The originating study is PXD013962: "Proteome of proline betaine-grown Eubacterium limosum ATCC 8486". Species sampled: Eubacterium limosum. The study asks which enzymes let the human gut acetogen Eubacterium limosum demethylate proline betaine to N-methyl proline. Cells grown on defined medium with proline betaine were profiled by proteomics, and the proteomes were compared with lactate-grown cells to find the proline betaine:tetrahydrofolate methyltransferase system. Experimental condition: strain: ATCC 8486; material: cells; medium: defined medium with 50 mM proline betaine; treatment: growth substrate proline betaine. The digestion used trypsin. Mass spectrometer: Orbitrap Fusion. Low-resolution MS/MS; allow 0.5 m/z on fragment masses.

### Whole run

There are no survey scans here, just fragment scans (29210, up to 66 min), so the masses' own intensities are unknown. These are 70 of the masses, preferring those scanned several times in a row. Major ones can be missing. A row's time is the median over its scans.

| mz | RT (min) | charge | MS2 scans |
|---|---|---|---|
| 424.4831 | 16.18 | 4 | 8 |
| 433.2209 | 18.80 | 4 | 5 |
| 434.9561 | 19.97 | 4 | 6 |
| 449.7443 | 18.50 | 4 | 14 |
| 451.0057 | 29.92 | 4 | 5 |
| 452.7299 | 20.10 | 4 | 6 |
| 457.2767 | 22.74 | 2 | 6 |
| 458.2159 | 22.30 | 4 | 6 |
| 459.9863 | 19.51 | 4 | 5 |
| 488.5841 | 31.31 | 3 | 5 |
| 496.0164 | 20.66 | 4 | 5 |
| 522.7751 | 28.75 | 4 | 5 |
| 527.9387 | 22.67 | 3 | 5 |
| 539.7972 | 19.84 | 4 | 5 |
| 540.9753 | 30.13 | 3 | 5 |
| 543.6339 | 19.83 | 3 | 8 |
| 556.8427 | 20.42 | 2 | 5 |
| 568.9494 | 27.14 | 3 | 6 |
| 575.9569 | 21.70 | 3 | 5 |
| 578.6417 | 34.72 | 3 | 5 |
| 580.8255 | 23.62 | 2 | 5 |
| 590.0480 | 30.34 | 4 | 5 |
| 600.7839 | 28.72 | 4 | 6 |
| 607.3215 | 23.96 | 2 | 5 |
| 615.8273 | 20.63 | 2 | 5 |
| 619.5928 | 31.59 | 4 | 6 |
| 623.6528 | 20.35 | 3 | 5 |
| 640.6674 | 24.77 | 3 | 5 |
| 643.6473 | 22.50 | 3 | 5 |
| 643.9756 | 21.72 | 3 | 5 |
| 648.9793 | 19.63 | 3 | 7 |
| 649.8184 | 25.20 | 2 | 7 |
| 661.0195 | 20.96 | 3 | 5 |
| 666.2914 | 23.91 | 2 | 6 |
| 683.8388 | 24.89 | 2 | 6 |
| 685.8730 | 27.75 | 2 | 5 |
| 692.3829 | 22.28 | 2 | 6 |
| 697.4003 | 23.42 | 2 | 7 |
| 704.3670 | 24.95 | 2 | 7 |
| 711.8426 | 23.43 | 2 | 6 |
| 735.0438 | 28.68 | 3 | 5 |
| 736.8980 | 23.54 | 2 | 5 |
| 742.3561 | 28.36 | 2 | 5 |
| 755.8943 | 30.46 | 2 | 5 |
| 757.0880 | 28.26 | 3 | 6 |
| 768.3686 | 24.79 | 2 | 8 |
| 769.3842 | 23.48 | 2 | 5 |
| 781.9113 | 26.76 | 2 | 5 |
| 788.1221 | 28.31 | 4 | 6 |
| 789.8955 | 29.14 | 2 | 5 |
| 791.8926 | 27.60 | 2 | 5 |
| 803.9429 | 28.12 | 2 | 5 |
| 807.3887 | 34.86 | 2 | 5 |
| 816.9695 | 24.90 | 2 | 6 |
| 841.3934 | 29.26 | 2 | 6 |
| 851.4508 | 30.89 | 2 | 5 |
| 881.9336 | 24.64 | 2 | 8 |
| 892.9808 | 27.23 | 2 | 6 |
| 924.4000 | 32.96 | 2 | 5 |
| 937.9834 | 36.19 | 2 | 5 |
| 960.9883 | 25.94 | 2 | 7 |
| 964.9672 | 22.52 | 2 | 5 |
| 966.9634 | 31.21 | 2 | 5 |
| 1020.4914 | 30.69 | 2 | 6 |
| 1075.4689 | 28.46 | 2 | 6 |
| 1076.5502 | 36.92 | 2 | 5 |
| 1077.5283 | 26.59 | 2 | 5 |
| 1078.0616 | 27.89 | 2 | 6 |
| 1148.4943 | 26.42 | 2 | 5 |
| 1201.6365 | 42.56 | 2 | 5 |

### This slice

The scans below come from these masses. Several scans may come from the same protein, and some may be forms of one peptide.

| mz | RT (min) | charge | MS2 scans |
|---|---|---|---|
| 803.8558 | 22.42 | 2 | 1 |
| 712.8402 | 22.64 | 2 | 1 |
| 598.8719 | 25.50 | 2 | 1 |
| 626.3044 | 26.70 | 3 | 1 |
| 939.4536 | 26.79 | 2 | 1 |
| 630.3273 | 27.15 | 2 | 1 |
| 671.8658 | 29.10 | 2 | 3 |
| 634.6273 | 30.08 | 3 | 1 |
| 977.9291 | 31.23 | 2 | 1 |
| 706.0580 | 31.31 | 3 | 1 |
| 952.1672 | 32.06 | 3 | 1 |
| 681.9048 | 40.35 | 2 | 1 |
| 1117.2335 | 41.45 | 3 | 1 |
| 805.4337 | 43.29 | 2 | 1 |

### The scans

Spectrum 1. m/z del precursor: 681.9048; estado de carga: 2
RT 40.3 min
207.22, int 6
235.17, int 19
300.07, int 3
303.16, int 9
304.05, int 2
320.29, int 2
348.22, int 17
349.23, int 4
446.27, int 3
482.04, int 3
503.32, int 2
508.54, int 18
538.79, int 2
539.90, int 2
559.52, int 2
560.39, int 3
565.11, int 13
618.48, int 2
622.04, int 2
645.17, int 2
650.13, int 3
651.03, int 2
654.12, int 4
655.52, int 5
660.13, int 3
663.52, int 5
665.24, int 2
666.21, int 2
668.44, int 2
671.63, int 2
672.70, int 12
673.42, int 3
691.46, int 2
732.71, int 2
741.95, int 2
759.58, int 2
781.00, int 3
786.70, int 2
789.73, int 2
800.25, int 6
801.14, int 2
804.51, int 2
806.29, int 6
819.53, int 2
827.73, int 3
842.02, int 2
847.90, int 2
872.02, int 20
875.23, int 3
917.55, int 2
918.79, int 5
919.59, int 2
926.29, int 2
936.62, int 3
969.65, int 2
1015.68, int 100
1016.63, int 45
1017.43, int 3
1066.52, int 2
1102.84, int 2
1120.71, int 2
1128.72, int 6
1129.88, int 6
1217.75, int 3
What it could be:
#1 YAIPVFILDALK, confident, 99%
Source protein: Glycerol-3-phosphate acyltransferase (plsY, A0AAC9W4G9)
Explained peaks: {"446.27": "y4", "559.52": "y5", "1015.68": "y9", "508.54": "y9(2+)", "1128.72": "y10", "565.11": "y10(2+)", "235.17": "b2", "348.22": "b3", "691.46": "b6", "804.51": "b7", "655.52": "y6-NH3", "207.22": "a2", "320.29": "a3", "663.52": "a6", "1016.63": "y9 isotope"}

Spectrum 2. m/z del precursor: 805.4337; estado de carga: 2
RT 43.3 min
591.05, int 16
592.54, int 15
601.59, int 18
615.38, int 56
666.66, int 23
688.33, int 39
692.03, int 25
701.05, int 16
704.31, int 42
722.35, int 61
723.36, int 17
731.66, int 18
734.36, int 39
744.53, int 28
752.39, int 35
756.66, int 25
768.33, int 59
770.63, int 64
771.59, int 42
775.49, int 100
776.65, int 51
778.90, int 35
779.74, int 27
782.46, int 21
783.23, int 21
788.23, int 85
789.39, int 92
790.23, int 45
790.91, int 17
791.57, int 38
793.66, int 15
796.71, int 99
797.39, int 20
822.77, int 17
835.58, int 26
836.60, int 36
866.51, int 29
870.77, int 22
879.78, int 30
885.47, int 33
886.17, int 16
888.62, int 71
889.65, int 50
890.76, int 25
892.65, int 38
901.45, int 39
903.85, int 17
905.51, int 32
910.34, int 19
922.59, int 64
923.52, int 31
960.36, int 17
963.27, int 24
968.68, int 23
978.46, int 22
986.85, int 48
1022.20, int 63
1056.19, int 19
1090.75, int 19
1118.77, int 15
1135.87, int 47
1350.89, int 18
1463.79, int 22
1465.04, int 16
What it could be:
#1 DYWGSILSPLAFIK, confident, 99%
Source protein: SAM-dependent methyltransferase (B2M23_09430, A0AAC9QUE7)
Explained peaks: {"688.33": "y6", "775.49": "y7", "888.62": "y8", "666.66": "y12(2+)", "722.35": "b6", "835.58": "b7", "922.59": "b8", "1463.79": "b13", "704.31": "b6-H2O", "796.71": "precursor-H2O(2+)", "723.36": "b6 isotope", "776.65": "y7 isotope", "889.65": "y8 isotope", "923.52": "b8 isotope"}

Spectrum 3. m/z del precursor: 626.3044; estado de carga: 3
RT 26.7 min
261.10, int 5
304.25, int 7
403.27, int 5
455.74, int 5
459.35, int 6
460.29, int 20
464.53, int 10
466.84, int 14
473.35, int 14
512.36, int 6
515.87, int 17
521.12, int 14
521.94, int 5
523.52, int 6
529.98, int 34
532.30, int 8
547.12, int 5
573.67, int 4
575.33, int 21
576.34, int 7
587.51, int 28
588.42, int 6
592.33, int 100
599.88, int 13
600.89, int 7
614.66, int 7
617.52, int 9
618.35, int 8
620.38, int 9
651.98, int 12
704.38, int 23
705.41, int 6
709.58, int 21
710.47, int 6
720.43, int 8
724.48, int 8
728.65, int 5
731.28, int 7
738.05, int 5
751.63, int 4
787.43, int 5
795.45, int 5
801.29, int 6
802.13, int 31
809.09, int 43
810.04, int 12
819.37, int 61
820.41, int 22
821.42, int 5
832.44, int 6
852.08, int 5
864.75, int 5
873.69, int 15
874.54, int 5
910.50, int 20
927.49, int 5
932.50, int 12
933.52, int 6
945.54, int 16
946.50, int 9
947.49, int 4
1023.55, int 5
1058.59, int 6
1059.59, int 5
What it could be:
#1 MEDNKITLLDEDGVER, confident, 99%
Source protein: UPF0473 protein B2M23_07745 (B2M23_07745, A0AAC9QTL1)
Explained peaks: {"304.25": "y2", "403.27": "y3", "460.29": "y4", "575.33": "y5", "704.38": "y6", "819.37": "y7", "932.50": "y8", "466.84": "y8(2+)", "523.52": "y9(2+)", "751.63": "y13(2+)", "809.09": "y14(2+)", "873.69": "y15(2+)", "261.10": "b2", "832.44": "b7", "945.54": "b8", "473.35": "b8(2+)", "1058.59": "b9", "529.98": "b9(2+)", "587.51": "b10(2+)", "651.98": "b11(2+)", "709.58": "b12(2+)", "738.05": "b13(2+)", "787.43": "b14(2+)", "852.08": "b15(2+)", "927.49": "b8-H2O", "464.53": "b8-H2O(2+)", "620.38": "precursor-H2O(3+)", "576.34": "y5 isotope", "705.41": "y6 isotope", "820.41": "y7 isotope", "933.52": "y8 isotope", "946.50": "b8 isotope", "1059.59": "b9 isotope"}

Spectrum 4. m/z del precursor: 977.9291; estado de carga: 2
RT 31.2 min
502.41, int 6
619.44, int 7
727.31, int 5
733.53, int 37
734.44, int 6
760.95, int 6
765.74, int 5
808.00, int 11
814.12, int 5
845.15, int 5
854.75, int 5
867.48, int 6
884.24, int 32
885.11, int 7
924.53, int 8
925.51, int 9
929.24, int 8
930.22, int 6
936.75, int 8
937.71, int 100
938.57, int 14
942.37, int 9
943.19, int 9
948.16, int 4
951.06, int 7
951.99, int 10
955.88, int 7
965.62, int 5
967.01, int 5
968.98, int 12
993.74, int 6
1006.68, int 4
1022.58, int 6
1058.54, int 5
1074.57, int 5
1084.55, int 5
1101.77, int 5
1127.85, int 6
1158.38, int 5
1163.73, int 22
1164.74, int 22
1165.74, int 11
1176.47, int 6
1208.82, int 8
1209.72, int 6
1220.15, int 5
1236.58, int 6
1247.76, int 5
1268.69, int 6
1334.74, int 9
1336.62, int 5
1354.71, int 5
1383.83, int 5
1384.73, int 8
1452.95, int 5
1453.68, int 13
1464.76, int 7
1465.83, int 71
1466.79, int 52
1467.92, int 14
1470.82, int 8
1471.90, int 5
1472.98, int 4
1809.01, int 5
What it could be:
#1 EMSAAMSAQDGSDLEWVK, probable, 85%
#2 EMSAAM(+15.99)AAQDGSDLEWVK, unlikely, 5%
Source protein: SAM-dependent methyltransferase (B2M23_09430, A0AAC9QUE7)
Explained peaks, assuming the first: {"1176.47": "y10", "1247.76": "y11", "1334.74": "y12", "1465.83": "y13", "733.53": "y13(2+)", "1022.58": "b10", "968.98": "precursor-H2O(2+)", "1466.79": "y13 isotope"}

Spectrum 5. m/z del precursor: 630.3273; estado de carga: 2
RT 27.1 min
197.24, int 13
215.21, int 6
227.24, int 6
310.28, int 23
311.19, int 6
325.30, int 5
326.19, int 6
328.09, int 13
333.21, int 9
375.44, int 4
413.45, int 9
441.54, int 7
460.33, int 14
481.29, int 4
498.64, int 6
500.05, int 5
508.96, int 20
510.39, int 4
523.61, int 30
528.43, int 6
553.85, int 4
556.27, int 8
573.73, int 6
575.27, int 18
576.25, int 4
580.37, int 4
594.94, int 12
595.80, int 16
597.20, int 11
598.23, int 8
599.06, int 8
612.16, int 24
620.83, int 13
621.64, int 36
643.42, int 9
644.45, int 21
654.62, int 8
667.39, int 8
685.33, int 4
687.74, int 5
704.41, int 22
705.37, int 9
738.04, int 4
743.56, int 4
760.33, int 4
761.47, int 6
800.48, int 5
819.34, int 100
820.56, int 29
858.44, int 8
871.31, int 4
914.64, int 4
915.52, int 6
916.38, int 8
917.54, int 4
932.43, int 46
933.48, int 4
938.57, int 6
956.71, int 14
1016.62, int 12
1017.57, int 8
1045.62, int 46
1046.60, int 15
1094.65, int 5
Relative to scan 3, the neutral mass is about 617.25 Da lighter. Shared peaks include that scan's y4, y5, y6, y7, y8 and y9(2+). Shifted by that mass: that scan's b7 to 215.21 (b2 here).
What it could be:
#1 ITLLDEDGVER, confident, 99%
Source protein: UPF0473 protein B2M23_07745 (B2M23_07745, A0AAC9QTL1)
Explained peaks: {"460.33": "y4", "575.27": "y5", "704.41": "y6", "819.34": "y7", "932.43": "y8", "1045.62": "y9", "523.61": "y9(2+)", "215.21": "b2", "556.27": "b5", "685.33": "b6", "800.48": "b7", "915.52": "y8-NH3", "197.24": "b2-H2O", "310.28": "b3-H2O", "667.39": "b6-H2O", "938.57": "b9-H2O", "528.43": "a5", "621.64": "precursor-H2O(2+)", "576.25": "y5 isotope", "705.37": "y6 isotope", "933.48": "y8 isotope", "1046.60": "y9 isotope"}

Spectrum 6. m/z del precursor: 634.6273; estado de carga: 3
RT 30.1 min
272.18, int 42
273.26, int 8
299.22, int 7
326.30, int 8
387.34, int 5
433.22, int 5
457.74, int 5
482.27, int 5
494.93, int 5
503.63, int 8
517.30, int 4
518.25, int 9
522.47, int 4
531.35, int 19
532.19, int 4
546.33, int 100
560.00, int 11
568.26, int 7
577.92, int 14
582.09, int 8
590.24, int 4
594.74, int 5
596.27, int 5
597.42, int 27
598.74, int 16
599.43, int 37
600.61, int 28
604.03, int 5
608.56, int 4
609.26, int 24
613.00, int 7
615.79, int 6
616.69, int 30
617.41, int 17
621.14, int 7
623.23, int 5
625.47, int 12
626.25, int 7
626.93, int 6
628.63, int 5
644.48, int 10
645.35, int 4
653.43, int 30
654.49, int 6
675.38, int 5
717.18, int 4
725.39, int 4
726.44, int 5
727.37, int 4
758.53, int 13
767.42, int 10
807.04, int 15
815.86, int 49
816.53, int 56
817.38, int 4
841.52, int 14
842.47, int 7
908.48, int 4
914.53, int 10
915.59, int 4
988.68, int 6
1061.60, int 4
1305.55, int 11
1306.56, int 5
What it could be:
#1 HEDGTVQFFDEPLDPR, probable, 90%
Source protein: Diol dehydratase reactivase subunit alpha (B2M23_06150, A0AAC9QSZ1)
Explained peaks: {"272.18": "y2", "387.34": "y3", "597.42": "y5", "299.22": "y5(2+)", "726.44": "y6", "841.52": "y7", "988.68": "y8", "494.93": "y8(2+)", "568.26": "y9(2+)", "767.42": "b7", "914.53": "b8", "457.74": "b8(2+)", "1061.60": "b9", "531.35": "b9(2+)", "1305.55": "b11", "653.43": "b11(2+)", "758.53": "b13(2+)", "815.86": "b14(2+)", "482.27": "y4-H2O", "644.48": "b11-H2O(2+)", "807.04": "b14-H2O(2+)", "842.47": "y7 isotope", "915.59": "b8 isotope", "1306.56": "b11 isotope"}

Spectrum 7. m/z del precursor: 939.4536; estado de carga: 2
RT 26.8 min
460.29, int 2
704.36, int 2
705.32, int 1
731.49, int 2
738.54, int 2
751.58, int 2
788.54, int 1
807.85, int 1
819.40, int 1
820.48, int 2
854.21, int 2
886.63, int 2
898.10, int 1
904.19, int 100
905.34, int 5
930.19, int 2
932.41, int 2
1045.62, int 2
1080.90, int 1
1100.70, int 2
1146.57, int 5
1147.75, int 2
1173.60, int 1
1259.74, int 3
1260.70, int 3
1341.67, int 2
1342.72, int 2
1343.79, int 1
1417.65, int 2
What it could be:
#1 MEDNKITLLDEDGVER isolated at M+1, probable, 90%
Source protein: UPF0473 protein B2M23_07745 (B2M23_07745, A0AAC9QTL1)
Explained peaks: {"460.29": "y4", "704.36": "y6", "819.40": "y7", "932.41": "y8", "1045.62": "y9", "1146.57": "y10", "1259.74": "y11", "1173.60": "b10", "1417.65": "b12", "705.32": "y6 isotope", "1147.75": "y10 isotope", "1260.70": "y11 isotope"}

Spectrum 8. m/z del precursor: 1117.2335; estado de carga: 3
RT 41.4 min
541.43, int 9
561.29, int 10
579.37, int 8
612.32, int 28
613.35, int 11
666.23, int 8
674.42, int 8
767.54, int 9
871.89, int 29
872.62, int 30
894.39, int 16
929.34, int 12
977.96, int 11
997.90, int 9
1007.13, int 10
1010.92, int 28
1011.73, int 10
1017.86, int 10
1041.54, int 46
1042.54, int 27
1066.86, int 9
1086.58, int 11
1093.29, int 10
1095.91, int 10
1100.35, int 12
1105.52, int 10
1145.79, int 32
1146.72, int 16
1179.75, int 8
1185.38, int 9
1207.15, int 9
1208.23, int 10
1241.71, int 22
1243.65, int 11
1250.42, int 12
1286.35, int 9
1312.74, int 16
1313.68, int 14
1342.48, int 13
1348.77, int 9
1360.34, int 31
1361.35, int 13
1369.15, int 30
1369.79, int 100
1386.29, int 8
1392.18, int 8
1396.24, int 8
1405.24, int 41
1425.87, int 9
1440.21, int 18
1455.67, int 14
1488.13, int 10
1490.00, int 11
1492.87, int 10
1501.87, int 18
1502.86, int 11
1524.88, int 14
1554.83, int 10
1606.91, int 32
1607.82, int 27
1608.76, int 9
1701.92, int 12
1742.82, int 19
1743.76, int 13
What it could be:
#1 AAVEVAAPGAVVEQLSNPYGIATVFDLSSDETK isolated at M+1, possible, 60%
#2 AAVEVAAPGAVVEQLSN(+0.98)PYGIATVFDLSSDETK, unlikely, 25%
Source protein: Diol dehydratase reactivase subunit alpha (B2M23_06150, A0AAC9QSZ1)
Explained peaks, assuming the first: {"579.37": "y5", "666.23": "y6", "894.39": "y8", "1041.54": "y9", "1241.71": "y11", "1312.74": "y12", "1425.87": "y13", "1742.82": "y16", "871.89": "y16(2+)", "929.34": "y17(2+)", "1093.29": "y20(2+)", "1207.15": "y22(2+)", "1369.15": "y26(2+)", "1440.21": "y28(2+)", "1490.00": "y29(2+)", "541.43": "b6", "612.32": "b7", "1492.87": "b16", "1606.91": "b17", "1105.52": "b23(2+)", "1342.48": "b27(2+)", "561.29": "y5-H2O", "1360.34": "y26-H2O(2+)", "1145.79": "b24-H2O(2+)", "613.35": "b7 isotope", "1042.54": "y9 isotope", "1313.68": "y12 isotope", "1607.82": "b17 isotope", "1743.76": "y16 isotope"}

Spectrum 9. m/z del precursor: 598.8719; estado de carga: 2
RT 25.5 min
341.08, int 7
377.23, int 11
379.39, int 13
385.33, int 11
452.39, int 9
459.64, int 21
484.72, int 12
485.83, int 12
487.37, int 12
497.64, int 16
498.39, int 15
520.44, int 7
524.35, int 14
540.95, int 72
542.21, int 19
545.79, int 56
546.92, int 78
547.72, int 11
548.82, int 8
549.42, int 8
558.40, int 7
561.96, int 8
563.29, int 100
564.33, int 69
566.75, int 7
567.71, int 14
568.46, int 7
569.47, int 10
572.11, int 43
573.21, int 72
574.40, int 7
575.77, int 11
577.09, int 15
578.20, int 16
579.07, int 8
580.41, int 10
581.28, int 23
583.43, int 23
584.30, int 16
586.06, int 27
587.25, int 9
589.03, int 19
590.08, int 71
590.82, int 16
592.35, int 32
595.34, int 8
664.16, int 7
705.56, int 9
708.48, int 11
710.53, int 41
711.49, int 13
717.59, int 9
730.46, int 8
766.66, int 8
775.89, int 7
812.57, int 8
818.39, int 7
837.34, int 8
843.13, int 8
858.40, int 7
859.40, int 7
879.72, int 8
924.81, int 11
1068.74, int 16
What it could be:
#1 KGDSVIVIIPR, probable, 90%
Source protein: Diol dehydratase reactivase subunit alpha (B2M23_06150, A0AAC9QSZ1)
Explained peaks: {"385.33": "y3", "498.39": "y4", "710.53": "y6", "1068.74": "y10", "487.37": "b5", "812.57": "b8", "580.41": "y5-NH3", "879.72": "y8-NH3", "583.43": "b6-NH3", "590.08": "precursor-H2O(2+)", "711.49": "y6 isotope"}

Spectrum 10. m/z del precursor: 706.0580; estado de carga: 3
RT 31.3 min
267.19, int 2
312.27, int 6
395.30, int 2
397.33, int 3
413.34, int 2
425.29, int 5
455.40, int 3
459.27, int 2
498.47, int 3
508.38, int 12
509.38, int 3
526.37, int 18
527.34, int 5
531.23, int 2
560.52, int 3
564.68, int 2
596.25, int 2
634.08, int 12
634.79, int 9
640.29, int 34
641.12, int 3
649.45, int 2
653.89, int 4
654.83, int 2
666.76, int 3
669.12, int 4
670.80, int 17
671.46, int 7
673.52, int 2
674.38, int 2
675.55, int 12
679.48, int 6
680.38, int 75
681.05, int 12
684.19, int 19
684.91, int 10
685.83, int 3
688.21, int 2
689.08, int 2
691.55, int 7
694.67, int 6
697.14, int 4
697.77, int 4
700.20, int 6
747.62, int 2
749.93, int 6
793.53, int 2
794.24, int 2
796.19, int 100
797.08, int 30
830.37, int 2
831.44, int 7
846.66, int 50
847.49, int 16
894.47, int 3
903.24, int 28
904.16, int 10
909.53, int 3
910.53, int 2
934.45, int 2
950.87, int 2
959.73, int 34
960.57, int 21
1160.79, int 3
What it could be:
#1 VVILTPSGMVPIPGNHSLER, probable, 90%
Source protein: Diol dehydratase reactivase subunit alpha (B2M23_06150, A0AAC9QSZ1)
Explained peaks: {"909.53": "y8", "455.40": "y8(2+)", "560.52": "y10(2+)", "675.55": "y12(2+)", "796.19": "y15(2+)", "846.66": "y16(2+)", "903.24": "y17(2+)", "959.73": "y18(2+)", "640.29": "y18(3+)", "312.27": "b3", "425.29": "b4", "526.37": "b5", "508.38": "b5-H2O", "509.38": "b5-H2O isotope", "527.34": "b5 isotope", "910.53": "y8 isotope"}

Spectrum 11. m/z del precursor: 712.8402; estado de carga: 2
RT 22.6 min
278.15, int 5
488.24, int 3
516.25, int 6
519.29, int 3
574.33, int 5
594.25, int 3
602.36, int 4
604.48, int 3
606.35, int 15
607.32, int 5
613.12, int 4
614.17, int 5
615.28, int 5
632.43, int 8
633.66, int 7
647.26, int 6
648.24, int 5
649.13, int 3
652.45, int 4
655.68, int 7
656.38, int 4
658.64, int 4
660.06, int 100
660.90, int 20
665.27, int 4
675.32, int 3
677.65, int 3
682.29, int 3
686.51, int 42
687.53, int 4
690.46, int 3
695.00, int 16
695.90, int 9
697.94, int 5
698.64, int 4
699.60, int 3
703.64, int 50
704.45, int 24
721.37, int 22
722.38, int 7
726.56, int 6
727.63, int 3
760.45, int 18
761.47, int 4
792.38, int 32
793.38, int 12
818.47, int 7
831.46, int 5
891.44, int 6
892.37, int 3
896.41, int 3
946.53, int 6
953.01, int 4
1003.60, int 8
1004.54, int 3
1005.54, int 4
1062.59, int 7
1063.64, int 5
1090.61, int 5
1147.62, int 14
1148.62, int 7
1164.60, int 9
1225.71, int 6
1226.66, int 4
What it could be:
#1 NYGSGN(+0.98)AGTTNVLR, confident, 99%
Source protein: Glycerol-3-phosphate acyltransferase (plsY, A0AAC9W4G9)
Explained peaks: {"602.36": "y5", "760.45": "y7", "831.46": "y8", "946.53": "y9", "1003.60": "y10", "1090.61": "y11", "1147.62": "y12", "574.33": "y12(2+)", "278.15": "b2", "594.25": "b6", "665.27": "b7", "722.38": "b8", "686.51": "y6-NH3", "647.26": "b7-H2O", "896.41": "a10", "687.53": "y6-NH3 isotope", "761.47": "y7 isotope", "1004.54": "y10 isotope", "1148.62": "y12 isotope"}

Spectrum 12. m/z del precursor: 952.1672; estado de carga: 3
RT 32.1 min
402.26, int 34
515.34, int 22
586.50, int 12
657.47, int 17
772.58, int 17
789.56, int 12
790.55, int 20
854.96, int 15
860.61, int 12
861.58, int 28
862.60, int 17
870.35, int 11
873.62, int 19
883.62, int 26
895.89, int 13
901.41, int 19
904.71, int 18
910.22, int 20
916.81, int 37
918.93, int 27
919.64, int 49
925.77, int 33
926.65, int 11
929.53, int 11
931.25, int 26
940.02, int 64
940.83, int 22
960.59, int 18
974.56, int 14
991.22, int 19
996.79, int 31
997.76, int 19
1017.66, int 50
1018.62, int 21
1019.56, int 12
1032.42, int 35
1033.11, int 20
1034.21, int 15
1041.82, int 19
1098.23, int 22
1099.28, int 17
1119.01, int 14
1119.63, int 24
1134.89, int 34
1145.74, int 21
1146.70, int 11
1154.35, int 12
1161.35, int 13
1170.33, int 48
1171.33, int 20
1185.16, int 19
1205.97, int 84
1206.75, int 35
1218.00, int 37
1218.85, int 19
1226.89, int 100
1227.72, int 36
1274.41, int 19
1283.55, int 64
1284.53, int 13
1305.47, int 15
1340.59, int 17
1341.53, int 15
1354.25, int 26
What it could be:
#1 GALTTPGSNRPLAIIDMGAGSTDAAIINR isolated at M+1, confident, 98%
Source protein: Diol dehydratase reactivase subunit alpha (B2M23_06150, A0AAC9QSZ1)
Explained peaks: {"402.26": "y3", "515.34": "y4", "586.50": "y5", "657.47": "y6", "772.58": "y7", "873.62": "y8", "960.59": "y9", "1017.66": "y10", "1145.74": "y12", "901.41": "y18(2+)", "1205.97": "y24(2+)", "789.56": "b16(2+)", "854.96": "b17(2+)", "883.62": "b18(2+)", "918.93": "b19(2+)", "991.22": "b21(2+)", "1041.82": "b22(2+)", "1134.89": "b24(2+)", "1170.33": "b25(2+)", "1226.89": "b26(2+)", "1283.55": "b27(2+)", "1340.59": "b28(2+)", "910.22": "b19-H2O(2+)", "1274.41": "b27-H2O(2+)", "1018.62": "y10 isotope", "1146.70": "y12 isotope"}

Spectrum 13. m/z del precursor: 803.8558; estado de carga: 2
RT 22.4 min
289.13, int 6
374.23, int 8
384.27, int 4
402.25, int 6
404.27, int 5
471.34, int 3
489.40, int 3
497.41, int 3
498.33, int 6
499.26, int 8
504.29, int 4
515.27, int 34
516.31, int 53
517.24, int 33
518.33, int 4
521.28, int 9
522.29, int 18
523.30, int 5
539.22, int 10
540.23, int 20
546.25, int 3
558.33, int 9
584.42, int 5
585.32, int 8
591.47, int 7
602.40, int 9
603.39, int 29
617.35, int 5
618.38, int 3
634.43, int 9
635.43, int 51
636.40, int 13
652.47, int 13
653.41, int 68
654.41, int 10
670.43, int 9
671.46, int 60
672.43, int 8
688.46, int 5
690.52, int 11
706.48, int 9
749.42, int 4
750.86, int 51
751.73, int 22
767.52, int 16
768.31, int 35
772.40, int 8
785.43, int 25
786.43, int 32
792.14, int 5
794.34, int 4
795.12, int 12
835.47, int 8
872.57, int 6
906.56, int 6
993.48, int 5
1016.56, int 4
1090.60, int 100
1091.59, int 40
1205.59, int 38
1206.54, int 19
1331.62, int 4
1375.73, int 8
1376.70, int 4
What it could be:
#1 AC(+57.02)GIDPSAEDTDVTR, confident, 99%
Source protein: SAM-dependent methyltransferase (B2M23_09430, A0AAC9QUE7)
Explained peaks: {"591.47": "y5", "706.48": "y6", "835.47": "y7", "906.56": "y8", "993.48": "y9", "497.41": "y9(2+)", "1090.60": "y10", "1205.59": "y11", "603.39": "y11(2+)", "1375.73": "y13", "768.31": "y14(2+)", "289.13": "b3", "402.25": "b4", "772.40": "b8", "1016.56": "b10", "1331.62": "b13", "384.27": "b4-H2O", "499.26": "b5-H2O", "374.23": "a4", "489.40": "a5", "795.12": "precursor-H2O(2+)", "1091.59": "y10 isotope", "1206.54": "y11 isotope", "1376.70": "y13 isotope"}

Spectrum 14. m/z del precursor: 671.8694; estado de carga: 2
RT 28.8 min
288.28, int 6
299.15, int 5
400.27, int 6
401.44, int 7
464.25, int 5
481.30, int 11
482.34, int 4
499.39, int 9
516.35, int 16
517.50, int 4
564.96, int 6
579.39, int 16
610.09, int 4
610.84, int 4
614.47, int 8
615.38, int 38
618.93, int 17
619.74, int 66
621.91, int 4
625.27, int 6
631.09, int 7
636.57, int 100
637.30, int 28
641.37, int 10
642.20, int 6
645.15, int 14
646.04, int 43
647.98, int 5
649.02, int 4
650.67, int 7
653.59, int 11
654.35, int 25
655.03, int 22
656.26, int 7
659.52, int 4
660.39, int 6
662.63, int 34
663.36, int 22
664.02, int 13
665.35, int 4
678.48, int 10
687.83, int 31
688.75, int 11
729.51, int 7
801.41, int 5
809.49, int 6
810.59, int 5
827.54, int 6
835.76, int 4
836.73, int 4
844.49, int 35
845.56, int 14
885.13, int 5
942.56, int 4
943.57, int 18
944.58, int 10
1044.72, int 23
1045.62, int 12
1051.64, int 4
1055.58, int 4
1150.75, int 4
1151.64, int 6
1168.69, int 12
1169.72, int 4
What it could be:
#1 ANLTVDNVDLIR, confident, 99%
Source protein: Diol dehydratase reactivase subunit alpha (B2M23_06150, A0AAC9QSZ1)
Explained peaks: {"288.28": "y2", "401.44": "y3", "516.35": "y4", "615.38": "y5", "729.51": "y6", "844.49": "y7", "943.57": "y8", "1044.72": "y9", "579.39": "y10(2+)", "636.57": "y11(2+)", "299.15": "b3", "400.27": "b4", "499.39": "b5", "614.47": "b6", "942.56": "b9", "1055.58": "b10", "1168.69": "b11", "481.30": "b5-H2O", "809.49": "b8-H2O", "1150.75": "b11-H2O", "1151.64": "b11-NH3", "662.63": "precursor-H2O(2+)", "517.50": "y4 isotope", "845.56": "y7 isotope", "944.58": "y8 isotope", "1045.62": "y9 isotope", "1169.72": "b11 isotope"}

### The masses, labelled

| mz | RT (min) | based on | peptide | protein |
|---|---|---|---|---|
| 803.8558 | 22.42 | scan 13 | AC(+57.02)GIDPSAEDTDVTR | SAM-dependent methyltransferase (A0AAC9QUE7) |
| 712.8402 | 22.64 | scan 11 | NYGSGN(+0.98)AGTTNVLR | plsY |
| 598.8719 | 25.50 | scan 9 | KGDSVIVIIPR | Diol dehydratase reactivase subunit alpha (A0AAC9QSZ1) |
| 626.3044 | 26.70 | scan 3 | MEDNKITLLDEDGVER | UPF0473 protein B2M23_07745 (A0AAC9QTL1) |
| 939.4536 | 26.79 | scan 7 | MEDNKITLLDEDGVER isolated at M+1 | UPF0473 protein B2M23_07745 (A0AAC9QTL1) |
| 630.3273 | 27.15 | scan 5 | ITLLDEDGVER | UPF0473 protein B2M23_07745 (A0AAC9QTL1) |
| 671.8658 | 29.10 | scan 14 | ANLTVDNVDLIR | Diol dehydratase reactivase subunit alpha (A0AAC9QSZ1) |
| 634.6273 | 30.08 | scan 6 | HEDGTVQFFDEPLDPR | Diol dehydratase reactivase subunit alpha (A0AAC9QSZ1) |
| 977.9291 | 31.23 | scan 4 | EMSAAMSAQDGSDLEWVK | SAM-dependent methyltransferase (A0AAC9QUE7) |
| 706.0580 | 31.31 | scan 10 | VVILTPSGMVPIPGNHSLER | Diol dehydratase reactivase subunit alpha (A0AAC9QSZ1) |
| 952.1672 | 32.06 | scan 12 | GALTTPGSNRPLAIIDMGAGSTDAAIINR isolated at M+1 | Diol dehydratase reactivase subunit alpha (A0AAC9QSZ1) |
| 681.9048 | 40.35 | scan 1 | YAIPVFILDALK | plsY |
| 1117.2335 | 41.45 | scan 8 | AAVEVAAPGAVVEQLSNPYGIATVFDLSSDETK isolated at M+1 (uncertain) | Diol dehydratase reactivase subunit alpha (A0AAC9QSZ1) |
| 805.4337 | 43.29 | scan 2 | DYWGSILSPLAFIK | SAM-dependent methyltransferase (A0AAC9QUE7) |

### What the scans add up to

- Scans 1 and 11: 2 peptides of Glycerol-3-phosphate acyltransferase (plsY, A0AAC9W4G9). These scans cover residues 36-49 and 55-66 of its 216 residues.
- Scans 2, 4 and 13: 3 peptides of SAM-dependent methyltransferase (B2M23_09430, A0AAC9QUE7). These scans cover residues 55-69 and 81-112 of its 164 residues.
- Scans 3, 5 and 7: 2 peptides of UPF0473 protein B2M23_07745 (B2M23_07745, A0AAC9QTL1). These scans cover residues 1-16 of its 100 residues.
- Scans 6, 8, 9, 10, 12 and 14: 6 peptides of Diol dehydratase reactivase subunit alpha (B2M23_06150, A0AAC9QSZ1). These scans cover residues 59-70, 125-135, 195-227, 396-424, 475-490 and 495-514 of its 604 residues.